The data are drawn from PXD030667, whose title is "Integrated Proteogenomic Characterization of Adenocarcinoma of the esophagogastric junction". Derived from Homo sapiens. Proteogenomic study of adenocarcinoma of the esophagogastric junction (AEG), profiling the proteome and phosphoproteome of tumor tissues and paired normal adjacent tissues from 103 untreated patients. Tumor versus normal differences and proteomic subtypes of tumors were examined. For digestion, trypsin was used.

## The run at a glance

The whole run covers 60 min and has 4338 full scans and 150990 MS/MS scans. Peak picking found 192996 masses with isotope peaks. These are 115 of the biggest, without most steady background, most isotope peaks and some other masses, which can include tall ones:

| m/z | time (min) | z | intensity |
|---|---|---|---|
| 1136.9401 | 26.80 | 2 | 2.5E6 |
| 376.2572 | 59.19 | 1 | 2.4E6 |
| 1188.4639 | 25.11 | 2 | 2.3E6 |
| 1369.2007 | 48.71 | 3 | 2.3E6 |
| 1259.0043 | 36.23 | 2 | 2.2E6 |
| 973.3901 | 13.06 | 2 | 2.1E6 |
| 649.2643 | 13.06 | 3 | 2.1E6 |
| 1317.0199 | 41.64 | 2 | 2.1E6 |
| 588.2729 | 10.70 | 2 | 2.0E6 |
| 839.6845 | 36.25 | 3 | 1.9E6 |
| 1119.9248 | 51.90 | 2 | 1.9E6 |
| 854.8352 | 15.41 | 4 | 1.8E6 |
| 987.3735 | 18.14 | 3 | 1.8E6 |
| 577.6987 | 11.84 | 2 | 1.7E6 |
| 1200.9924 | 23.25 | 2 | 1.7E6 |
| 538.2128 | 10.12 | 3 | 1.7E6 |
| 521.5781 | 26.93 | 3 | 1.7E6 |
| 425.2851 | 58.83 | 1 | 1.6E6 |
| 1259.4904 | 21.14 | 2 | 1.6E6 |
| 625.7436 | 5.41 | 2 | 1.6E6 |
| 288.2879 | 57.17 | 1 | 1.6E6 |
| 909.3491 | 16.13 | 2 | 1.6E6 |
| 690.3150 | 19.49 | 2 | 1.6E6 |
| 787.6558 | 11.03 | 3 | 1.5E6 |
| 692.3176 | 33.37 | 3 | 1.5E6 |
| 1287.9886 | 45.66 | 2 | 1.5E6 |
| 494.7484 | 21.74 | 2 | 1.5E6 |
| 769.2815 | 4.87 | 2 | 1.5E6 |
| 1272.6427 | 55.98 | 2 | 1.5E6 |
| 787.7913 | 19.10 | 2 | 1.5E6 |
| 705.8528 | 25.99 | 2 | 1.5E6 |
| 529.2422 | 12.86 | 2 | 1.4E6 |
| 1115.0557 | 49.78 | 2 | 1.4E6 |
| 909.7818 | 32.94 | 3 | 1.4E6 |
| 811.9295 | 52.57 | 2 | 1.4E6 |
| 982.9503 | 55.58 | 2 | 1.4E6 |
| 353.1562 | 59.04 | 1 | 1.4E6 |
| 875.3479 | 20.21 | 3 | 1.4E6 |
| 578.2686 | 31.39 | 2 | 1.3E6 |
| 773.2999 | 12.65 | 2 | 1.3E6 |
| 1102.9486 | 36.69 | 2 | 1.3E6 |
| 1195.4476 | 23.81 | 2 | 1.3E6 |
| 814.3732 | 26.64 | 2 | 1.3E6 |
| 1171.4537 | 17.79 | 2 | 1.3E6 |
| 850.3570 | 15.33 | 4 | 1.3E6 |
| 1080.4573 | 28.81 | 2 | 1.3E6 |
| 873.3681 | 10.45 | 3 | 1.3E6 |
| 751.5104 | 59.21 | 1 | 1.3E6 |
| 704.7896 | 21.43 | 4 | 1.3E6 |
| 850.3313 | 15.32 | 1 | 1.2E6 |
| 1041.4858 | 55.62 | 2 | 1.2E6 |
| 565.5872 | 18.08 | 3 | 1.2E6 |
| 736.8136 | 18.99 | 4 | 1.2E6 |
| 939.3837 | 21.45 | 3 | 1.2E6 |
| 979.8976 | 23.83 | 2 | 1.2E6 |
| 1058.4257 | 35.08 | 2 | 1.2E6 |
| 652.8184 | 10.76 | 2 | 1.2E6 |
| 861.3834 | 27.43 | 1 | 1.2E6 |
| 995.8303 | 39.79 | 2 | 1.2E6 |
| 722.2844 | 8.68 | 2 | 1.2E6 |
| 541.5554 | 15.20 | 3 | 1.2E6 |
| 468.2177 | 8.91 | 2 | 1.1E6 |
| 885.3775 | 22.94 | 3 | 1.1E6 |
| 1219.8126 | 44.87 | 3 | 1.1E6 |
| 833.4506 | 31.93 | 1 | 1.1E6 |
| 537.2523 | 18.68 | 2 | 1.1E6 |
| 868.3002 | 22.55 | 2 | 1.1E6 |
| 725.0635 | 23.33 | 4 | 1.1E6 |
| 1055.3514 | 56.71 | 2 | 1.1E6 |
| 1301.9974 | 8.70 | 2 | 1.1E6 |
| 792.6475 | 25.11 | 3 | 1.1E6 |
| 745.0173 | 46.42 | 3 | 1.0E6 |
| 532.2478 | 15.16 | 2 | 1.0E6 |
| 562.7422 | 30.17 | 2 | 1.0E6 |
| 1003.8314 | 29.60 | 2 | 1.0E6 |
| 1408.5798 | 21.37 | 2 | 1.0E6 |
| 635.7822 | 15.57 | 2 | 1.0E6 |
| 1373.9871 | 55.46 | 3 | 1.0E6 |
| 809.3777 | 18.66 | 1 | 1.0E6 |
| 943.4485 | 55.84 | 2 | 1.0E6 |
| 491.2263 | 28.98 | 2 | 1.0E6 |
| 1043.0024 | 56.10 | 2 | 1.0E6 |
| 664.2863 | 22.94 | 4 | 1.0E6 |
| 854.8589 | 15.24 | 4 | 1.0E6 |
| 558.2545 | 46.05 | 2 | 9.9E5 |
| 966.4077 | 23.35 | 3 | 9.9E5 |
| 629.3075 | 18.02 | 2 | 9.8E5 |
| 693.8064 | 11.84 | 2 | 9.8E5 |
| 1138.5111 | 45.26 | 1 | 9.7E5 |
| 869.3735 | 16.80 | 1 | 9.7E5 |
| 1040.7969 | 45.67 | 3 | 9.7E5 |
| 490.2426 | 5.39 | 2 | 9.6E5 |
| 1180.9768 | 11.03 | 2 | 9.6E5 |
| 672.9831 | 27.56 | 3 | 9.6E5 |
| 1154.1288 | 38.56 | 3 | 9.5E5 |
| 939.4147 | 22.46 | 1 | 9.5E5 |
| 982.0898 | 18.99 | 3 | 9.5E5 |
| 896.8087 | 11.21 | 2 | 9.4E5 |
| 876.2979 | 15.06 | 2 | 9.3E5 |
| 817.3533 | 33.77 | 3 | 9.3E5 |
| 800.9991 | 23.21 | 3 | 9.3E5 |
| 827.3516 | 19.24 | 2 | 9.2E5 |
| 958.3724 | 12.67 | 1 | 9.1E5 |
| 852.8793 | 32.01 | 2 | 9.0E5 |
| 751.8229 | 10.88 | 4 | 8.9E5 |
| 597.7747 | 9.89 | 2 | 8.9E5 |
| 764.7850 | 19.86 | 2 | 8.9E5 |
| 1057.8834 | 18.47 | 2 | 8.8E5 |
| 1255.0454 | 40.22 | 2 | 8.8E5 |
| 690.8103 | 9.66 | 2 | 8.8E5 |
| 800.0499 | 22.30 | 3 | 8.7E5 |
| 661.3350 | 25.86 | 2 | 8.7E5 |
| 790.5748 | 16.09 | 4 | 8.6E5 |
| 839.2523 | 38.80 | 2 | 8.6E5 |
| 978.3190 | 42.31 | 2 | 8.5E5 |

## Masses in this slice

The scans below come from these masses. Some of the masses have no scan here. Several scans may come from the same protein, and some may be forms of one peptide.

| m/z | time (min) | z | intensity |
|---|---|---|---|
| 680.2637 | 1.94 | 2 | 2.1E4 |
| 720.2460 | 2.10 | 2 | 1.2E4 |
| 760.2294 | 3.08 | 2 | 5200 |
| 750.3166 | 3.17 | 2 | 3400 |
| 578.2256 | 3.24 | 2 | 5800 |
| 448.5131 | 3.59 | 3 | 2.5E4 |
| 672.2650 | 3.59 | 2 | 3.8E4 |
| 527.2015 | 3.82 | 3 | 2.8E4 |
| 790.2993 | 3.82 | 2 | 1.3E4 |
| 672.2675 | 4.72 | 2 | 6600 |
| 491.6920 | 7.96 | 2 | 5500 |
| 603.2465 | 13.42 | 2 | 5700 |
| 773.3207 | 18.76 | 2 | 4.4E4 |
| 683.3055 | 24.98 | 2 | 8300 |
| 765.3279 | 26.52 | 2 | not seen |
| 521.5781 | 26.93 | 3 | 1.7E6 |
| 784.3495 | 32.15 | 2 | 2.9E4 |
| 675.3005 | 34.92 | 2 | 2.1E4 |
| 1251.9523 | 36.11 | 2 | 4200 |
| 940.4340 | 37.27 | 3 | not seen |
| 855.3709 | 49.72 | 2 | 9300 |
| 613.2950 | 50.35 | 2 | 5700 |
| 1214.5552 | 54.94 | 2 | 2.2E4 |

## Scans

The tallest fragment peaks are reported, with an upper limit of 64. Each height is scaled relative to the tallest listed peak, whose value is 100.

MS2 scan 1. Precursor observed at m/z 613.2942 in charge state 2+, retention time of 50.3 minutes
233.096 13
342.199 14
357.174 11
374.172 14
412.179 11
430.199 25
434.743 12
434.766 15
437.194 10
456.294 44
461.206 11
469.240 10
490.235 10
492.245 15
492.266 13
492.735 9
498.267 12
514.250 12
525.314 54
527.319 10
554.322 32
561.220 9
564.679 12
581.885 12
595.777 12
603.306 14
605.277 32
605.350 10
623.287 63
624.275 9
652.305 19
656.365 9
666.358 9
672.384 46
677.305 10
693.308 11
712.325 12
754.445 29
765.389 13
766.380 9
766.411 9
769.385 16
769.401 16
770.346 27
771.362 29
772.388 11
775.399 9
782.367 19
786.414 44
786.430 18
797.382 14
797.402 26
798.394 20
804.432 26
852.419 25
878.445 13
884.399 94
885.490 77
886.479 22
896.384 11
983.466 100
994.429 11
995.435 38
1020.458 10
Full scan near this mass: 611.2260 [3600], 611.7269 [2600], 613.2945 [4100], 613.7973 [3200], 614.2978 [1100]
Sequence: EIVNFS(+79.97)PIAR
Confidence: 99%
Fragment ions: b3 = 342.199, y4 = 456.294, y8++ = 492.245, y5-H3PO4 = 525.314, b5 = 603.306, y5-H2O = 605.277, y5 = 623.287, y6-H3PO4 = 672.384, b7-H3PO4 = 769.385, y6 = 770.346, y7-H3PO4 = 786.430, y7 = 884.399, y8-H3PO4 = 885.490, y8 = 983.466

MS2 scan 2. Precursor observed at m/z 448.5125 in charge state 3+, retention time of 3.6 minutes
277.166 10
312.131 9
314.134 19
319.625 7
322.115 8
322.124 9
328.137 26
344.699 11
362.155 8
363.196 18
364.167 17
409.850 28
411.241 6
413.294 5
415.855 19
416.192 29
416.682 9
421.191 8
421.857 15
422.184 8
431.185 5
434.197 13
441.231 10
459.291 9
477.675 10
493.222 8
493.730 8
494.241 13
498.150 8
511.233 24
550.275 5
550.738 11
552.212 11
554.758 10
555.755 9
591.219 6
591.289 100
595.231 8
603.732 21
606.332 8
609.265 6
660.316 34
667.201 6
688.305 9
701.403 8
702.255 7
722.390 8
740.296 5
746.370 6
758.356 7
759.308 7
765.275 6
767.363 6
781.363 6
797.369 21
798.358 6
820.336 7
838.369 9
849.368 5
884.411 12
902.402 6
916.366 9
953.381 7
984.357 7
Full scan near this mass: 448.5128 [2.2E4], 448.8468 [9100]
Sequence: HSHSHS(+79.97)PMSTR
Confidence: 98%
Fragment ions: internal SHS = 312.131, b6-H3PO4++ = 328.137, b3 = 362.155, y3 = 363.196, parent-H3PO4+++ = 415.855, parent-H3PO4+++ 13C = 416.192, y4 = 494.241, y9-H3PO4++ = 511.233, y5 = 591.289, y10++ = 603.732, y6-H3PO4 = 660.316, y7-H3PO4 = 797.369

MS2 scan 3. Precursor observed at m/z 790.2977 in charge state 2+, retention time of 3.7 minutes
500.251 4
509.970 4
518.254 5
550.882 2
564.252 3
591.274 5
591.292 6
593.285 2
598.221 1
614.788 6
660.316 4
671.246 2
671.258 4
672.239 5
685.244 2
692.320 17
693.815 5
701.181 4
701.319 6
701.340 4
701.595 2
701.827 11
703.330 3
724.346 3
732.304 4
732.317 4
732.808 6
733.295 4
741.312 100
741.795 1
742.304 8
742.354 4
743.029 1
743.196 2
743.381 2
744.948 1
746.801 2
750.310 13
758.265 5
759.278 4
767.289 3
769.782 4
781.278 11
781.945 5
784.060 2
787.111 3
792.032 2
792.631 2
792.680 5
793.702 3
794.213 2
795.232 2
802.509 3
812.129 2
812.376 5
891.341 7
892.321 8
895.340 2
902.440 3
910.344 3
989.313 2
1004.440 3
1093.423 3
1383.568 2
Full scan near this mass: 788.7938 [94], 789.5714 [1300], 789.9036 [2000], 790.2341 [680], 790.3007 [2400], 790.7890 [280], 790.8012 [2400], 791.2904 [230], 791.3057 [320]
Sequence: RHS(+79.97)HSHS(+79.97)PMSTR
Confidence: 45%
Runners-up: RHSHS(+79.97)HS(+79.97)PMSTR (45%)
Fragment ions (top candidate): b4-H3PO4 = 500.251, y5 = 591.292, b4 = 598.221, y6-H3PO4 = 660.316, b5 = 685.244, b6-H3PO4 = 724.346, parent-H3PO4++ = 741.312, parent-H2O++ = 781.278, b7-H3PO4 = 891.341, y7 = 895.340, b7 = 989.313

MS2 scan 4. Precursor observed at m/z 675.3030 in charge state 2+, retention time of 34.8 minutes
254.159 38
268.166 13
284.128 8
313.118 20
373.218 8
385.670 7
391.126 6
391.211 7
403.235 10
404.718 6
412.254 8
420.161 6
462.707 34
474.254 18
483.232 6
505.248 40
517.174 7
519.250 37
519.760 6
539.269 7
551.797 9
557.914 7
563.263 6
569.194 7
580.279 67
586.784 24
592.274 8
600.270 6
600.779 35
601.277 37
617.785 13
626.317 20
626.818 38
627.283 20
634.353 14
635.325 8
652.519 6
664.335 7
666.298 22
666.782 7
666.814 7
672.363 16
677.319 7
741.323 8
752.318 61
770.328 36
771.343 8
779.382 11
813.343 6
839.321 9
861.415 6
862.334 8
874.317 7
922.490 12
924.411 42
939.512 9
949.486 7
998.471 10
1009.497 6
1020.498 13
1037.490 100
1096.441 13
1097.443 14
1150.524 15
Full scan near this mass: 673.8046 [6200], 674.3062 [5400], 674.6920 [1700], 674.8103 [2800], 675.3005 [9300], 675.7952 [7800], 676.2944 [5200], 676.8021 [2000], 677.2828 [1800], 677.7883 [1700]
Sequence: RPHT(+79.97)PTPGIYM
Confidence: 98%
Fragment ions: b2 = 254.159, internal PGI = 268.166, y2 = 313.118, b6++ = 385.670, b8++ = 462.707, b4-H3PO4 = 474.254, y4 = 483.232, b9++ = 519.250, b10-H3PO4++ = 551.797, y5 = 580.279, b10-NH3++ = 592.274, b10++ = 600.779, b10++ 13C = 601.277, parent-H3PO4++ = 626.317, parent-H2O++ = 666.298, parent-NH3++ = 666.782, b6-H3PO4 = 672.363, b6-H2O = 752.318, b6 = 770.328, y8-H3PO4 = 861.415, b8 = 924.411, b9-H3PO4 = 939.512, y9-H3PO4 = 998.471, a9 = 1009.497, b9 = 1037.490, y9 = 1096.441, y9 13C = 1097.443

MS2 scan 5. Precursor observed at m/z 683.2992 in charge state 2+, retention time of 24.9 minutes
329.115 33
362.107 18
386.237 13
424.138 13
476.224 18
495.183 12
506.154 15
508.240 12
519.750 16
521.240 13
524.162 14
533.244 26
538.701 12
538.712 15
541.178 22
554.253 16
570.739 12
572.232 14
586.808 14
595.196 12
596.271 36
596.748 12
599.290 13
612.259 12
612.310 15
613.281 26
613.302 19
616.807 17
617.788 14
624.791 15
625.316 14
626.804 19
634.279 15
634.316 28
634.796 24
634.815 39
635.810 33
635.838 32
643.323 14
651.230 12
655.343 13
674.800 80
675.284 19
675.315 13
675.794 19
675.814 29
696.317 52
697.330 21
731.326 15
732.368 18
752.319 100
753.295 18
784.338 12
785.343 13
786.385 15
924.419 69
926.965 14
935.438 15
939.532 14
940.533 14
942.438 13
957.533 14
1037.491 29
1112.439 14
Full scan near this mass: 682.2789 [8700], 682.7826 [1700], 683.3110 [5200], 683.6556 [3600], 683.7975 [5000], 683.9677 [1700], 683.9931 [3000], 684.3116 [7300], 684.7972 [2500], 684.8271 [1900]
Relative to scan 4, this peptide measures about 15.99 Da heavier. The peaks in common include that scan's b8 and b9. Moved by the same mass: that scan's y2 to 329.115, y5 to 596.271, y9 to 1112.439.
Sequence: RPHT(+79.97)PTPGIYM(+15.99)
Confidence: 95%
Fragment ions: y2 = 329.115, b4 = 572.232, y5 = 596.271, parent-H3PO4++ = 634.316, parent-H3PO4++ 13C = 634.815, parent-NH3++ = 674.800, y6 = 697.330, b6-H2O = 752.319, b6-NH3 = 753.295, b8 = 924.419, b9 = 1037.491, y9 = 1112.439

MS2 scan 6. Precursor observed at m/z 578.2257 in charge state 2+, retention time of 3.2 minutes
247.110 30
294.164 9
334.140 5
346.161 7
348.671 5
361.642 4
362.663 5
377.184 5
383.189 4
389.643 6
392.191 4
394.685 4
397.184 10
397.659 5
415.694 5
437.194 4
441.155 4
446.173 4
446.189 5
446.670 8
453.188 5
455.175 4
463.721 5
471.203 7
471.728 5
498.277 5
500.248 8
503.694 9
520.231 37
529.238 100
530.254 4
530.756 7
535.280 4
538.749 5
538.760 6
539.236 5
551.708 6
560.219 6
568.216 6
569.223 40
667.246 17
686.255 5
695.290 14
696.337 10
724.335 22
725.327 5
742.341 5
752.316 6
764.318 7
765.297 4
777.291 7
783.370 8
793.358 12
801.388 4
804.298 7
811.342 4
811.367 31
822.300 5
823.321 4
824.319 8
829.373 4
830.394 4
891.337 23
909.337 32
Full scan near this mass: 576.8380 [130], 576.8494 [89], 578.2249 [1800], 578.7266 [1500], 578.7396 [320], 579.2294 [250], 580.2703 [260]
Sequence: RHS(+79.97)HSHSPM
Confidence: 98%
Fragment ions: y2 = 247.110, b2 = 294.164, y3 = 334.140, b6-H3PO4++ = 362.663, b7-H2O++ = 446.173, b7-NH3++ = 446.670, y4-H2O = 453.188, b7++ = 455.175, y4 = 471.203, b4-H3PO4 = 500.248, b8++ = 503.694, parent-H3PO4++ = 529.238, parent-H2O++ = 569.223, b5-H2O = 667.246, y6 = 695.290, b6-H3PO4 = 724.335, y7-H3PO4 = 764.318, b6-H2O = 804.298, b7-H3PO4 = 811.367, b6 = 822.300, b7-H2O = 891.337, b7 = 909.337

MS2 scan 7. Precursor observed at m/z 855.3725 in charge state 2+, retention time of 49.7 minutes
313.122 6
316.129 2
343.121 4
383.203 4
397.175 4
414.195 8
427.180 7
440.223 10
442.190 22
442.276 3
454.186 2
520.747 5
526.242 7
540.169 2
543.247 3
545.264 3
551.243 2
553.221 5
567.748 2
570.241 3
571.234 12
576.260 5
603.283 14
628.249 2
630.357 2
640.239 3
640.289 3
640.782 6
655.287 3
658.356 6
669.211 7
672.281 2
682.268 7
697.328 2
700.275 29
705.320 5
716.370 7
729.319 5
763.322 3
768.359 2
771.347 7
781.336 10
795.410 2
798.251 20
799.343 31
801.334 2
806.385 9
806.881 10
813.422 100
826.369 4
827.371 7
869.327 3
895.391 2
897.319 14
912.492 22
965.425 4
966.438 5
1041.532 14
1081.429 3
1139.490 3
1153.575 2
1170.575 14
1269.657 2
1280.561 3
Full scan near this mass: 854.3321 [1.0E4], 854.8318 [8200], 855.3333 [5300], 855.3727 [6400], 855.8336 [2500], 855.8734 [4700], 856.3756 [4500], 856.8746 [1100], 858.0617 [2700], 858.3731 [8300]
Sequence: SGES(+79.97)VEEVPLYGNLH
Confidence: 50%
Runners-up: S(+79.97)GESVEEVPLYGNLH (50%)
Fragment ions (top candidate): b4-H3PO4 = 343.121, y3 = 383.203, y4 = 440.223, b5-H3PO4 = 442.190, b5 = 540.169, b6-H3PO4 = 571.234, y5 = 603.283, internal PLYGNL = 658.356, b6 = 669.211, b7-H3PO4 = 700.275, y6 = 716.370, b7 = 798.251, b8-H3PO4 = 799.343, parent-H3PO4++ = 806.385, parent-H3PO4++ 13C = 806.881, y7 = 813.422, a8 = 869.327, b8 = 897.319, y8 = 912.492, y9 = 1041.532, y10 = 1170.575

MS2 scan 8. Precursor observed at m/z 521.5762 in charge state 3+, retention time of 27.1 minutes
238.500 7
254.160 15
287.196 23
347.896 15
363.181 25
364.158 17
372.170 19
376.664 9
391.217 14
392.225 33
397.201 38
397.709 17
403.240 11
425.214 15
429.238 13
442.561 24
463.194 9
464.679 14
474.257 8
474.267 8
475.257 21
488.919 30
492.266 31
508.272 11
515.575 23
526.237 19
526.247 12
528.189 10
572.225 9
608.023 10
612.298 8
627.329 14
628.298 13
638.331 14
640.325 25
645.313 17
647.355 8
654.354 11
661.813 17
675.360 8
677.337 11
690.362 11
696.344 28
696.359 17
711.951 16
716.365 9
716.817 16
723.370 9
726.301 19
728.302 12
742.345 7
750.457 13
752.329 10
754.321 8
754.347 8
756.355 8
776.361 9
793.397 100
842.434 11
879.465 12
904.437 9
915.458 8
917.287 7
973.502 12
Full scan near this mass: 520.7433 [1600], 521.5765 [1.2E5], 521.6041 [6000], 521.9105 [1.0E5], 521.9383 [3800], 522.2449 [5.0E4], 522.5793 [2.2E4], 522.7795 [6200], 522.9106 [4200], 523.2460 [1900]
Compared with scan 4, the neutral mass is about 213.12 Da heavier. Shared peaks include scan 4's b2. Shifted by that mass: scan 4's y4 to 696.344 (y6 here), y5 to 793.397 (y7 here).
Sequence: RPHTPT(+79.97)PGIYMGR
Confidence: 70%
Runners-up: RPHT(+79.97)PTPGIYMGR (30%)
Fragment ions (top candidate): b2 = 254.160, y3 = 363.181, b6-H2O++ = 376.664, b3 = 391.217, y7++ = 397.201, b4-H2O = 474.257, parent-H3PO4+++ = 488.919, b4 = 492.266, parent-H2O+++ = 515.575, y4 = 526.247, y6 = 696.344, b6-H2O = 752.329, y7-NH3 = 776.361, y7 = 793.397

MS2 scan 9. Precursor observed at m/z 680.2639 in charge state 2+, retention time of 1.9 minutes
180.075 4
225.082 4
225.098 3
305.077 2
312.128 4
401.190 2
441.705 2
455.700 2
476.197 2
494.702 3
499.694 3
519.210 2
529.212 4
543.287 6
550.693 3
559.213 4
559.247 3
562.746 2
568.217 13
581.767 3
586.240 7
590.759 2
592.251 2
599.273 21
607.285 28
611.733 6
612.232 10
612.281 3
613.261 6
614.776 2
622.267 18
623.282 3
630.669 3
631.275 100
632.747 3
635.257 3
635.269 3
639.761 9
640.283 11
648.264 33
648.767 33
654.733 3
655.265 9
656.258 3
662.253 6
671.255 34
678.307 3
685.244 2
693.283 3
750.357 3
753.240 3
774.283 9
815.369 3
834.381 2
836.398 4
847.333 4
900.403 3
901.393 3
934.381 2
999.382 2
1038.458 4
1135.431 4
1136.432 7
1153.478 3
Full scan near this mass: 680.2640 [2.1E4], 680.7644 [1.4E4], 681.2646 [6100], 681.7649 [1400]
Sequence: HSHSHS(+79.97)PM(+15.99)STR
Confidence: 98%
Fragment ions: b2 = 225.098, internal SHS = 312.128, y8++ = 499.694, y5-CH4SO = 543.287, y9-H2O++ = 559.213, y10-H3PO4++ = 562.746, y9++ = 568.217, b5 = 586.240, y5 = 607.285, y10++ = 611.733, parent-H3PO4++ = 631.275, parent-CH4SO++ = 648.264, parent-CH4SO++ 13C = 648.767, b6-H3PO4 = 655.265, parent-H2O++ = 671.255, b6 = 753.240, y6 = 774.283, y8-H3PO4 = 900.403, y9 = 1135.431

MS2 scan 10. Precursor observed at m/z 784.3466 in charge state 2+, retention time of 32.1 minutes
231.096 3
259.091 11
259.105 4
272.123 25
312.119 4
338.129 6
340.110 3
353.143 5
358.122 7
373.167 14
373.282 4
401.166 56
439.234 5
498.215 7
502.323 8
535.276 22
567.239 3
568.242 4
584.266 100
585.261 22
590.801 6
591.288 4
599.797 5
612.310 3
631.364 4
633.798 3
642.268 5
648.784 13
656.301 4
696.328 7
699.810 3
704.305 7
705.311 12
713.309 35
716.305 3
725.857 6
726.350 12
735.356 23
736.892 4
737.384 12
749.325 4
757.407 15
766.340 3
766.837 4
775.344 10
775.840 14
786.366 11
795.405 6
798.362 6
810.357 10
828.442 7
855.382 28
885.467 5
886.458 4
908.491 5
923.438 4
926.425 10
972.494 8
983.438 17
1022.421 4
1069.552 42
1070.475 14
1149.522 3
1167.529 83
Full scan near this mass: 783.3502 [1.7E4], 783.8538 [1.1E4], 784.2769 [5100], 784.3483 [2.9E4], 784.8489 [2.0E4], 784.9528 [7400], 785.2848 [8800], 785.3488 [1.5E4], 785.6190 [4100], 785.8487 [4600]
Sequence: none found

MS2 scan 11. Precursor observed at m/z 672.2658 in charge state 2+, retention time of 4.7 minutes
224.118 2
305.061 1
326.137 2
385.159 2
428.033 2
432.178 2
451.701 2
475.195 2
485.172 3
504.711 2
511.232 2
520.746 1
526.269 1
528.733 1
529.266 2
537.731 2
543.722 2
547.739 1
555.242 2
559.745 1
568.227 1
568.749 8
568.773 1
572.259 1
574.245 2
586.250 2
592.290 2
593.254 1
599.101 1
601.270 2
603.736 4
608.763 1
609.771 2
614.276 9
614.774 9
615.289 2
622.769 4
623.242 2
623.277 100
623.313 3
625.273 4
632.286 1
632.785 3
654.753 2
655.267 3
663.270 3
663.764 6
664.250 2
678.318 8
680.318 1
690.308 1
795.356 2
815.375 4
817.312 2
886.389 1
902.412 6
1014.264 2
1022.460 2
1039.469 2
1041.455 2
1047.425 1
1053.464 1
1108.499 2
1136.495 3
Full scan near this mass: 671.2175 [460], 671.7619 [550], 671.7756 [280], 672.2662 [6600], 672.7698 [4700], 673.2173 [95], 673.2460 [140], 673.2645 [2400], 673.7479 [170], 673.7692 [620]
Sequence: HS(+79.97)HSHSPMSTR
Confidence: 98%
Fragment ions: b2 = 305.061, y8++ = 451.701, y9-H2O++ = 511.232, b5-H3PO4 = 568.227, y10++ = 603.736, parent-H3PO4++ = 623.277, b6-H3PO4 = 655.267, parent-H2O++ = 663.270, y6 = 678.318, y7 = 815.375, y8 = 902.412, y9 = 1039.469, y10-H3PO4 = 1108.499

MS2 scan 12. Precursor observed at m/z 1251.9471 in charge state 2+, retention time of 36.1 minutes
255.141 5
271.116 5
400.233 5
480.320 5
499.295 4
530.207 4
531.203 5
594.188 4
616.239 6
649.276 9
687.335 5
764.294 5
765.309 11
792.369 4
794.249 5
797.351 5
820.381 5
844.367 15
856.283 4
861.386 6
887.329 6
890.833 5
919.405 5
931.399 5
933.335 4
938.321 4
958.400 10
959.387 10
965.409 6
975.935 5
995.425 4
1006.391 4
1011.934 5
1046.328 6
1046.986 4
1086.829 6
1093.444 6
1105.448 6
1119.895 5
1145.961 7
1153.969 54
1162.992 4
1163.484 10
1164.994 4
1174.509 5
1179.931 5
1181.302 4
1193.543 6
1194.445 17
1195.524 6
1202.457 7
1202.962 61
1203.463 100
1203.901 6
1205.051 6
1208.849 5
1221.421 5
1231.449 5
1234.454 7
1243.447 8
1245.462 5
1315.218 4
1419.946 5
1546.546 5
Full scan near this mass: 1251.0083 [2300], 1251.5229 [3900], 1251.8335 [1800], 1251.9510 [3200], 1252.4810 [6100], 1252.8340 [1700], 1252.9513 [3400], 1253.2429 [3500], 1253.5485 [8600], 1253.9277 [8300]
Sequence: HEDFSGGIDFKGS(+79.97)S(+79.97)DDEEESR
Confidence: 90%
Fragment ions: b5 = 616.239, y5 = 649.276, y6 = 764.294, y14++ = 887.329, b9 = 958.400, y8 = 1046.328, b10 = 1105.448, parent-H3PO4++ = 1202.962, parent-H3PO4++ 13C = 1203.463, parent-NH3++ = 1243.447

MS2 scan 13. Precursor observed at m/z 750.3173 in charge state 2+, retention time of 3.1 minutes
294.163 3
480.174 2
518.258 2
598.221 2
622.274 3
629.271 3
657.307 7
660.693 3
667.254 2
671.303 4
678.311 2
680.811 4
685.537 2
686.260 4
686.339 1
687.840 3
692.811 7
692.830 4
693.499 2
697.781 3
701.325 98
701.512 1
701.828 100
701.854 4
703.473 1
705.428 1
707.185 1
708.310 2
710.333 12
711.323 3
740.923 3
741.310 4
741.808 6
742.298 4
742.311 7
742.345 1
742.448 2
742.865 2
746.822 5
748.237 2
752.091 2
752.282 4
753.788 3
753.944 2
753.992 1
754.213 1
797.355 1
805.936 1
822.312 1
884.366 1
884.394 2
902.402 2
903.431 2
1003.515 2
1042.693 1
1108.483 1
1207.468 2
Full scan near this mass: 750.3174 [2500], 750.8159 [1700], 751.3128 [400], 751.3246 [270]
Compared with scan 6, this peptide measures about 344.18 Da heavier. The peaks in common include scan 6's b2 and b6. Moved by the same mass: that scan's y3 to 678.311 (y6 here).
Sequence: RHS(+79.97)HSHSPMSTR
Confidence: 50%
Runners-up: RHSHSHS(+79.97)PMSTR (15%); RHSHS(+79.97)HSPMSTR (15%)
Fragment ions (top candidate): b2 = 294.163, b4 = 598.221, b5-H2O = 667.254, y6 = 678.311, parent-H3PO4++ = 701.325, parent-H3PO4++ 13C = 701.828, parent-H2O++ = 741.310, parent-NH3++ = 741.808, parent-NH3++ 13C = 742.311, y7-H2O = 797.355, b6 = 822.312, y8-H2O = 884.394, y8 = 902.402, y10-H3PO4 = 1108.483, b10-NH3 = 1207.468

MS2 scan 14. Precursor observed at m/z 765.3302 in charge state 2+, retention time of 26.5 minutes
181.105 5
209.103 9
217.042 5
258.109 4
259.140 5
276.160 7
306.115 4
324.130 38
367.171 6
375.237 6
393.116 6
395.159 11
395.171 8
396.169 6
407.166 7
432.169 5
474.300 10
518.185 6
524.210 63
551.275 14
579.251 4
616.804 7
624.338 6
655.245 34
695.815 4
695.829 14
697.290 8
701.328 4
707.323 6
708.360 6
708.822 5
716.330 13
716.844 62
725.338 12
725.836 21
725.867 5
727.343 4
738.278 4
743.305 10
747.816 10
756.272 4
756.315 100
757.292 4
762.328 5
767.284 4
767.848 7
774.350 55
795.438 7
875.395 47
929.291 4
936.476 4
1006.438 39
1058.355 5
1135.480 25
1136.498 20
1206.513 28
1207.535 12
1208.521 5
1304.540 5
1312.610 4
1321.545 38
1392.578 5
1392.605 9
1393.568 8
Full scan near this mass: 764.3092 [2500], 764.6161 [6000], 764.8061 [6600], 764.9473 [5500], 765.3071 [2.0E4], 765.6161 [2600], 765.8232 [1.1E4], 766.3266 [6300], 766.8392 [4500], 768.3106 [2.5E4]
Sequence: HADAEMTGY(+79.97)VVTR
Confidence: 99%
Fragment ions: a2 = 181.105, b2 = 209.103, internal ADA = 258.109, y2-NH3 = 259.140, b3-H2O = 306.115, b3 = 324.130, a4 = 367.171, y3 = 375.237, b4 = 395.171, b8++ = 407.166, y4 = 474.300, b5 = 524.210, b6 = 655.245, parent-H3PO4++ = 716.330, b7-H2O = 738.278, parent-H2O++ = 756.315, y6 = 774.350, y7 = 875.395, y8 = 1006.438, y9 = 1135.480, y10 = 1206.513, y11-NH3 = 1304.540, y11 = 1321.545, y12 = 1392.578

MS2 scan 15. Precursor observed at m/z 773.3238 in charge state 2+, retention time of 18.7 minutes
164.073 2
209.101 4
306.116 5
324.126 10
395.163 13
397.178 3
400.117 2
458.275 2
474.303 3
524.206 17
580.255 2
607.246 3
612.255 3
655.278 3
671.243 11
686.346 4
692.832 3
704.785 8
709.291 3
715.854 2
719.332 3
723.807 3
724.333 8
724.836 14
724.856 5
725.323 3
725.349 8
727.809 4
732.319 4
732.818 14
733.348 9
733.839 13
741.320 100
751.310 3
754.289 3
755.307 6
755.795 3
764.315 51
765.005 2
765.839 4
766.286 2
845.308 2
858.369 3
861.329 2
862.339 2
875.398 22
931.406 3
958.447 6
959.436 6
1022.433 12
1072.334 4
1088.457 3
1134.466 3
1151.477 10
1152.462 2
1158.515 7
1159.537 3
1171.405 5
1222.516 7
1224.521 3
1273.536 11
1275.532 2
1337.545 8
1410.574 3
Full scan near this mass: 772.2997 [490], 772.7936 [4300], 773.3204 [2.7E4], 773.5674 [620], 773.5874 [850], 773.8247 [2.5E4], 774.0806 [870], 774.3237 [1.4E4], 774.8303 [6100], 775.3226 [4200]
Compared with scan 14, this peptide measures about 15.99 Da heavier. The peaks in common include that scan's b2, b3, b4, b5, y4 and y7. Shifted by that mass: scan 14's b6 to 671.243, y8 to 1022.433, y9 to 1151.477, y10 to 1222.516, y11 to 1337.545.
Sequence: HADAEM(+15.99)TGY(+79.97)VVTR
Confidence: 99%
Fragment ions: b2 = 209.101, b3-H2O = 306.116, b3 = 324.126, b4 = 395.163, y4 = 474.303, b5 = 524.206, b6-CH4SO = 607.246, b6 = 671.243, y12++ = 704.785, parent-H3PO4++ = 724.333, parent-H3PO4++ 13C = 724.836, parent-CH4SO++ = 741.320, b7-H2O = 754.289, parent-H2O++ = 764.315, y7-NH3 = 858.369, y7 = 875.398, y8 = 1022.433, b9 = 1072.334, y9-NH3 = 1134.466, y9 = 1151.477, y10-CH4SO = 1158.515, b10 = 1171.405, y10 = 1222.516, y11-CH4SO = 1273.536, y11 = 1337.545

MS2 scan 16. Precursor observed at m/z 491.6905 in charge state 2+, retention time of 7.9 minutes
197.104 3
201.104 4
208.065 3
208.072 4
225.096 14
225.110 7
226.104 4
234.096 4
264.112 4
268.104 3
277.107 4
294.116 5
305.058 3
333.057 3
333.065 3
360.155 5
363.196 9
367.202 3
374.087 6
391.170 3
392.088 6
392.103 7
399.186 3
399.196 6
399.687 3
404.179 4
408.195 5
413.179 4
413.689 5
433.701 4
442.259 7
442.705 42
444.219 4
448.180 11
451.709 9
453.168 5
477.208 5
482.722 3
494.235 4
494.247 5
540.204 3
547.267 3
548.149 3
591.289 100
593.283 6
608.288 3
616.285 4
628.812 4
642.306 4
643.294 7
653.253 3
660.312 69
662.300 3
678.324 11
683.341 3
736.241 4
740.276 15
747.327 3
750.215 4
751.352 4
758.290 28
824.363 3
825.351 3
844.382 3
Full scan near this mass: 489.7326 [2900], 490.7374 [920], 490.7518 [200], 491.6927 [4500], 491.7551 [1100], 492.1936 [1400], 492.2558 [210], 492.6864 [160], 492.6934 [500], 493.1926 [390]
Compared with scan 2, the neutral mass is about 361.15 Da lighter. Recurring here: that scan's y3, y4 and y5.
Sequence: SHS(+79.97)PMSTR
Confidence: 99%
Fragment ions: a2 = 197.104, b2 = 225.096, b3-H3PO4 = 294.116, y3 = 363.196, b3-H2O = 374.087, b4-H3PO4 = 391.170, b3 = 392.103, y7-H3PO4++ = 399.186, parent-H3PO4++ = 442.705, y7++ = 448.180, y4-NH3 = 477.208, y4 = 494.235, y5 = 591.289, y6-H3PO4 = 660.312, y6-H2O = 740.276, y6 = 758.290

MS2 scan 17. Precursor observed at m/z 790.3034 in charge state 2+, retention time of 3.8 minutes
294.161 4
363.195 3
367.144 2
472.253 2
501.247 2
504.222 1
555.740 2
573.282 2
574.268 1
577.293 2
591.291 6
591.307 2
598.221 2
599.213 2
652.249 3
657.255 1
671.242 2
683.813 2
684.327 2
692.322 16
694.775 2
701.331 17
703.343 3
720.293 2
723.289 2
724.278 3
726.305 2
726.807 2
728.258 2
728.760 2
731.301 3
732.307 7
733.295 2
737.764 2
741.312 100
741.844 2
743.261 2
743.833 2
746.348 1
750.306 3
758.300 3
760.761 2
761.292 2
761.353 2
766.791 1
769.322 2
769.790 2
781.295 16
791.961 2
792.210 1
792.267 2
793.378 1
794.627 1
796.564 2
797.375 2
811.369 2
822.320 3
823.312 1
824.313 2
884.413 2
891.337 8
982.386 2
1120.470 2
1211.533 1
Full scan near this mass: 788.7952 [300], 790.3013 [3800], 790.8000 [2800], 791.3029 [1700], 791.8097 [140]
Compared with scan 2, this peptide measures about 236.08 Da heavier. The peaks in common include that scan's y3 and y5. Moved by the same mass: scan 2's b3 to 598.221 (b4 here).
Sequence: RHS(+79.97)HSHS(+79.97)PMSTR
Confidence: 90%
Fragment ions: y3 = 363.195, y5-H2O = 573.282, y5-NH3 = 574.268, y5 = 591.291, b4 = 598.221, parent-H3PO4++ = 741.312, y6 = 758.300, parent-H2O++ = 781.295, y7-H3PO4 = 797.375, b6 = 822.320, y8-H3PO4 = 884.413, b7-H3PO4 = 891.337, y8 = 982.386

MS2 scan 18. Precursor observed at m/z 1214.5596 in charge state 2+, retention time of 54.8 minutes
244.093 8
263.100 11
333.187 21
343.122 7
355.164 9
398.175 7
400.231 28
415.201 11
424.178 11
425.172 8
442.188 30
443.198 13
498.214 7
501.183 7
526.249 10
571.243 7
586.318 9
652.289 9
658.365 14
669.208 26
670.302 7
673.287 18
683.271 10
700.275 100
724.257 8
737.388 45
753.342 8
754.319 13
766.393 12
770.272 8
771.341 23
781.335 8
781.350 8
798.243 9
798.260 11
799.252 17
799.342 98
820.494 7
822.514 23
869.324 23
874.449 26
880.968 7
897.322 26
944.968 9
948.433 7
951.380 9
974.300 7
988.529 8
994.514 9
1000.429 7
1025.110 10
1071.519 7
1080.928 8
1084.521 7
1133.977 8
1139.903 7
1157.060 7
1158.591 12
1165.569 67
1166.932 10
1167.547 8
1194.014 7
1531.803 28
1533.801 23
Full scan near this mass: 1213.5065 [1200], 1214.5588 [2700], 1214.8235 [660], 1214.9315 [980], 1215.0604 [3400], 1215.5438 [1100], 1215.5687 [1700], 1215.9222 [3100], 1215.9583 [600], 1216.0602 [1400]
Sequence: S(+79.97)GESVEEVPLYGNLHYLQTGR
Confidence: 60%
Runners-up: SGES(+79.97)VEEVPLYGNLHYLQTGR (30%)
Fragment ions (top candidate): y3 = 333.187, b4-H3PO4 = 343.122, b5-H3PO4 = 442.188, b6-H3PO4 = 571.243, b6 = 669.208, b7-H3PO4 = 700.275, y6 = 737.388, y13++ = 766.393, b7 = 798.260, b8-H3PO4 = 799.342, a8 = 869.324, y7 = 874.449, b8 = 897.322, y16++ = 944.968, y17++ = 994.514, y10 = 1158.591, parent-H3PO4++ = 1165.569, y13 = 1531.803

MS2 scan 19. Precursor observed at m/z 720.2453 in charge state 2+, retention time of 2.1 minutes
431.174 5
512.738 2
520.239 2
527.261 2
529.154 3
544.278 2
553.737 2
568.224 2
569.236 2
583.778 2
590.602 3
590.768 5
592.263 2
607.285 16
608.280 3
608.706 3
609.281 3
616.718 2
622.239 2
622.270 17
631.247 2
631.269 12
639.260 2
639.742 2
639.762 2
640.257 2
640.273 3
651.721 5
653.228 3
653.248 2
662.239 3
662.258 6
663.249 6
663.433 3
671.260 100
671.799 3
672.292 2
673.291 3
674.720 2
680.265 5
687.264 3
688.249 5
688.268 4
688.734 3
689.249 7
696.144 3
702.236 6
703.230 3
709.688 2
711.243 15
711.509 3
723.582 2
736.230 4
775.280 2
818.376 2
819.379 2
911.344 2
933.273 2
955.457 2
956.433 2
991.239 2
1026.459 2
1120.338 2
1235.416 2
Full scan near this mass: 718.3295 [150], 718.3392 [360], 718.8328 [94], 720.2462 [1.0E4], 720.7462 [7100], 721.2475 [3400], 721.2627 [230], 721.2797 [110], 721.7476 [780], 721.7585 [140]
Relative to scan 9, this peptide measures about 79.96 Da heavier. The peaks in common include scan 9's y5 and y9++. Shifted by that mass, divided by the ion's charge: scan 9's y10++ to 651.721.
Sequence: HS(+79.97)HSHS(+79.97)PM(+15.99)STR
Confidence: 70%
Runners-up: HSHS(+79.97)HS(+79.97)PM(+15.99)STR (15%)
Fragment ions (top candidate): b4-H3PO4 = 431.174, b4 = 529.154, y9++ = 568.224, y5 = 607.285, y10++ = 651.721, parent-H3PO4++ = 671.260, parent-CH4SO++ = 688.249, parent-H2O++ = 711.243, y7 = 911.344

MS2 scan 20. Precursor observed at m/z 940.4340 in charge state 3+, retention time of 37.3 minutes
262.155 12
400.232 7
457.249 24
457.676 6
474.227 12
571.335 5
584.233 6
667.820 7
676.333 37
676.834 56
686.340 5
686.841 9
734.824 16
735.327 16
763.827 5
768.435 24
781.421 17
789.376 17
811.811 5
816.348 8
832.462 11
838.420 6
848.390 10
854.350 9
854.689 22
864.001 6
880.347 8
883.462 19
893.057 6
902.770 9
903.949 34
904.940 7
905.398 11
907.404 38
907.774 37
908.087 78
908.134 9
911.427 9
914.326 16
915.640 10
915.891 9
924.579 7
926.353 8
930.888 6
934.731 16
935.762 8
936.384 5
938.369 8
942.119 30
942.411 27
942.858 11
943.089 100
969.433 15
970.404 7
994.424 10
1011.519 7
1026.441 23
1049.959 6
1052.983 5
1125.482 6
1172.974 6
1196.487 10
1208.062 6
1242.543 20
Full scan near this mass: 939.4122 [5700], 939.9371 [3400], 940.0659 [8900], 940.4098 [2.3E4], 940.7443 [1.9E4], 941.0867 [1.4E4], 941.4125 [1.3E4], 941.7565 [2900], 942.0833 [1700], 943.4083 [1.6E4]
Sequence: YLQTGRLS(+79.97)QDPEPDQQDPTLGGPAR
Confidence: 80%
Runners-up: YLQT(+79.97)GRLSQDPEPDQQDPTLGGPAR (5%)
Fragment ions (top candidate): y4 = 400.232, y5 = 457.249, internal PDQQD = 584.233, y13-NH3++ = 667.820, y13++ = 676.333, y13++ 13C = 676.834, b12++ = 734.824, b12++ 13C = 735.327, y8 = 768.435, y15++ = 789.376, b7 = 832.462, y23+++ = 848.390, y9 = 883.462, parent-H3PO4+++ = 907.774, y18++ = 994.424, y10 = 1011.519, b17++ = 1026.441, b19++ = 1125.482, y22++ = 1208.062, b10 = 1242.543

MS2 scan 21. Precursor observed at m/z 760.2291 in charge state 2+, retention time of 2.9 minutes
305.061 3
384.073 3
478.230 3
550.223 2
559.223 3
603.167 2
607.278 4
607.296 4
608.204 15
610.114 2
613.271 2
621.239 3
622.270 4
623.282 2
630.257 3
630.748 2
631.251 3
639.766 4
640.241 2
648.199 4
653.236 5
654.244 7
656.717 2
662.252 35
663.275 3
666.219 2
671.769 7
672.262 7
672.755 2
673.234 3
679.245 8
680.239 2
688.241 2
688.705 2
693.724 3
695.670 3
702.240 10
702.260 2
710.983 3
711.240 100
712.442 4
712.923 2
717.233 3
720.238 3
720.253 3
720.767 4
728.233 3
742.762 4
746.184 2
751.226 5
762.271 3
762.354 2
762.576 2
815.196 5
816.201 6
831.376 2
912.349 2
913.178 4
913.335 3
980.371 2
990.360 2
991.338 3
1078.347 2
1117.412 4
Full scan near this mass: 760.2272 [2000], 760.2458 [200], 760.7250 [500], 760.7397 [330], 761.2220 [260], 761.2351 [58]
Sequence: HS(+79.97)HS(+79.97)HS(+79.97)PM(+15.99)STR
Confidence: 35%
Fragment ions: b2 = 305.061, y9-H3PO4++ = 559.223, y5 = 607.278, y9++ = 608.204, b5-H3PO4 = 648.199, parent-H3PO4++ = 711.240, parent-CH4SO++ = 728.233, b5 = 746.184, parent-H2O++ = 751.226, b6-H3PO4 = 815.196, b6 = 913.178, y8-H3PO4 = 980.371, y8 = 1078.347, y9-H3PO4 = 1117.412

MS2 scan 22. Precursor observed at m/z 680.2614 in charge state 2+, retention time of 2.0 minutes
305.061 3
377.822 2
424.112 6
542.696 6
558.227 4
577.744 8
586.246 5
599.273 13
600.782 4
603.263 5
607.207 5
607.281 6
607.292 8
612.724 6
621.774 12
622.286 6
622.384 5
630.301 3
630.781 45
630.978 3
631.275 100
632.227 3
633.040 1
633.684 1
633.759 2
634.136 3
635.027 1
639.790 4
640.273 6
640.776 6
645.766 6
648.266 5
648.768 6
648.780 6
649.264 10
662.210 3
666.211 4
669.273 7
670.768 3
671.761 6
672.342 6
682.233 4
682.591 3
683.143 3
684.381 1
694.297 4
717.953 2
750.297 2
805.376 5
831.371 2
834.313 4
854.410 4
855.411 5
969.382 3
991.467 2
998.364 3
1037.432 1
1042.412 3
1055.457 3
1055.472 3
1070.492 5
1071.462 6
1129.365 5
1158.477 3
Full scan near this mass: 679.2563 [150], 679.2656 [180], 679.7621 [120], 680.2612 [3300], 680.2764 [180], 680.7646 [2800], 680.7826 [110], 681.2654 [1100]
Relative to scan 11, the neutral mass is about 15.99 Da heavier. The peaks in common include scan 11's b2. Moved by the same mass: that scan's y7 to 831.371, y9 to 1055.472.
Sequence: HS(+79.97)HSHSPM(+15.99)STR
Confidence: 75%
Runners-up: HSHSHS(+79.97)PM(+15.99)STR (10%); HSHS(+79.97)HSPM(+15.99)STR (5%)
Fragment ions (top candidate): b2 = 305.061, b3-H2O = 424.112, b9++ = 542.696, y5 = 607.292, parent-H3PO4++ = 631.275, parent-CH4SO++ = 648.266, parent-CH4SO++ 13C = 648.768, b5 = 666.211, parent-NH3++ = 671.761, y7 = 831.371, y8-CH4SO = 854.410, y9-CH4SO = 991.467, y9 = 1055.472

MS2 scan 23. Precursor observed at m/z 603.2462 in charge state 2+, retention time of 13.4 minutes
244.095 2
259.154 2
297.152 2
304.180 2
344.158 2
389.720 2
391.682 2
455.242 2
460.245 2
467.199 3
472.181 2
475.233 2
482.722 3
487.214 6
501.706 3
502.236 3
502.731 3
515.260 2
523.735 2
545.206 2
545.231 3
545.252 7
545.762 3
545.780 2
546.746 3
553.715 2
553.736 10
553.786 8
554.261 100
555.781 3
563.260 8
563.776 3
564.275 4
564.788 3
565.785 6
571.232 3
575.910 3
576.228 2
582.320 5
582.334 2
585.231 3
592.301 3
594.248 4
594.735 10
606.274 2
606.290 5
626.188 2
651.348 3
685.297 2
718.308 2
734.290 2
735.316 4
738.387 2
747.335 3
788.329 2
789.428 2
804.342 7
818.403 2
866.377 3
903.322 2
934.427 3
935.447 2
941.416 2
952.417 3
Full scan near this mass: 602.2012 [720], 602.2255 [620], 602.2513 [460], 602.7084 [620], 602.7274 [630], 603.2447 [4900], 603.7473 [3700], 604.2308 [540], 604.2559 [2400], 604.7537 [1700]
Sequence: RFS(+79.97)EGTSADR
Confidence: 95%
Fragment ions: b2 = 304.180, y3-NH3 = 344.158, b9-H3PO4++ = 467.199, b4-H3PO4 = 502.236, parent-H3PO4++ = 554.261, parent-H2O++ = 594.248, parent-NH3++ = 594.735, y6 = 606.290, y7-NH3 = 718.308, y7 = 735.316, b7-H3PO4 = 747.335, y8-H3PO4 = 804.342

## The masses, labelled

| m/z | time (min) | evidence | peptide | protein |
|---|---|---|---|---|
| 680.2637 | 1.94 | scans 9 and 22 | HSHSHS(+79.97)PM(+15.99)STR | TRA2B |
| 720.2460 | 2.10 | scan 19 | HS(+79.97)HSHS(+79.97)PM(+15.99)STR (site uncertain) | TRA2B |
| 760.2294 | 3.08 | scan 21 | HS(+79.97)HS(+79.97)HS(+79.97)PM(+15.99)STR (only a guess) | TRA2B, if the peptide is right |
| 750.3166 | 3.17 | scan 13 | RHS(+79.97)HSHSPMSTR (site uncertain) | TRA2B |
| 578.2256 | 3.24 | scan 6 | RHS(+79.97)HSHSPM | TRA2B |
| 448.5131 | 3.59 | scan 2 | HSHSHS(+79.97)PMSTR | TRA2B |
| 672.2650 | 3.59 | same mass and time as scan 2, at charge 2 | HSHSHS(+79.97)PMSTR | TRA2B |
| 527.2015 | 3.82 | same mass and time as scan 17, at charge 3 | RHS(+79.97)HSHS(+79.97)PMSTR | TRA2B |
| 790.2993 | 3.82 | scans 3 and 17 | RHS(+79.97)HSHS(+79.97)PMSTR | TRA2B |
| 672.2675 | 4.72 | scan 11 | HS(+79.97)HSHSPMSTR | TRA2B |
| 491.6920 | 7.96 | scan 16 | SHS(+79.97)PMSTR | TRA2B |
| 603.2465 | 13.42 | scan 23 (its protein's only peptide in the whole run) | RFS(+79.97)EGTSADR | PSMC6 (rests on one peptide) |
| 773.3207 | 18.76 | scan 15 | HADAEM(+15.99)TGY(+79.97)VVTR | MAPK13 |
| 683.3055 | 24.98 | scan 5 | RPHT(+79.97)PTPGIYM(+15.99) | TRA2B |
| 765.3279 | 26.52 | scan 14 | HADAEMTGY(+79.97)VVTR | MAPK13 |
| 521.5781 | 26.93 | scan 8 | RPHTPT(+79.97)PGIYMGR (site uncertain) | TRA2B |
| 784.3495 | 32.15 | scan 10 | not assigned | - |
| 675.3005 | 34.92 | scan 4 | RPHT(+79.97)PTPGIYM | TRA2B |
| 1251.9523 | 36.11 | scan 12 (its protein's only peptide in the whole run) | HEDFSGGIDFKGS(+79.97)S(+79.97)DDEEESR | ATAD5 (rests on one peptide) |
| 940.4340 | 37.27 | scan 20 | YLQTGRLS(+79.97)QDPEPDQQDPTLGGPAR (site uncertain) | SIT1 |
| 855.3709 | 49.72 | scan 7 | SGES(+79.97)VEEVPLYGNLH (site uncertain) | SIT1 |
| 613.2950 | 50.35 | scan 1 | EIVNFS(+79.97)PIAR | MAPK13 |
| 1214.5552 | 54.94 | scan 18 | S(+79.97)GESVEEVPLYGNLHYLQTGR (site uncertain) | SIT1 |

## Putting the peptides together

- Scans 1, 14 and 15: 2 peptides of Mitogen-activated protein kinase 13 (MAPK13, O15264). These scans cover residues 174-186 and 345-354 of its 365 residues.
- Scans 2, 3, 4, 5, 6, 8, 9, 11, 13, 16, 17, 19 and 22: 6 peptides of Transformer-2 protein homolog beta (TRA2B, P62995). These scans cover residues 93-104 and 198-210 of its 288 residues. Scan 21 may belong here too.
- Scans 7, 18 and 20: 3 peptides of Signaling threshold-regulating transmembrane adapter 1 (SIT1, Q9Y3P8). These scans cover residues 80-119 of its 196 residues.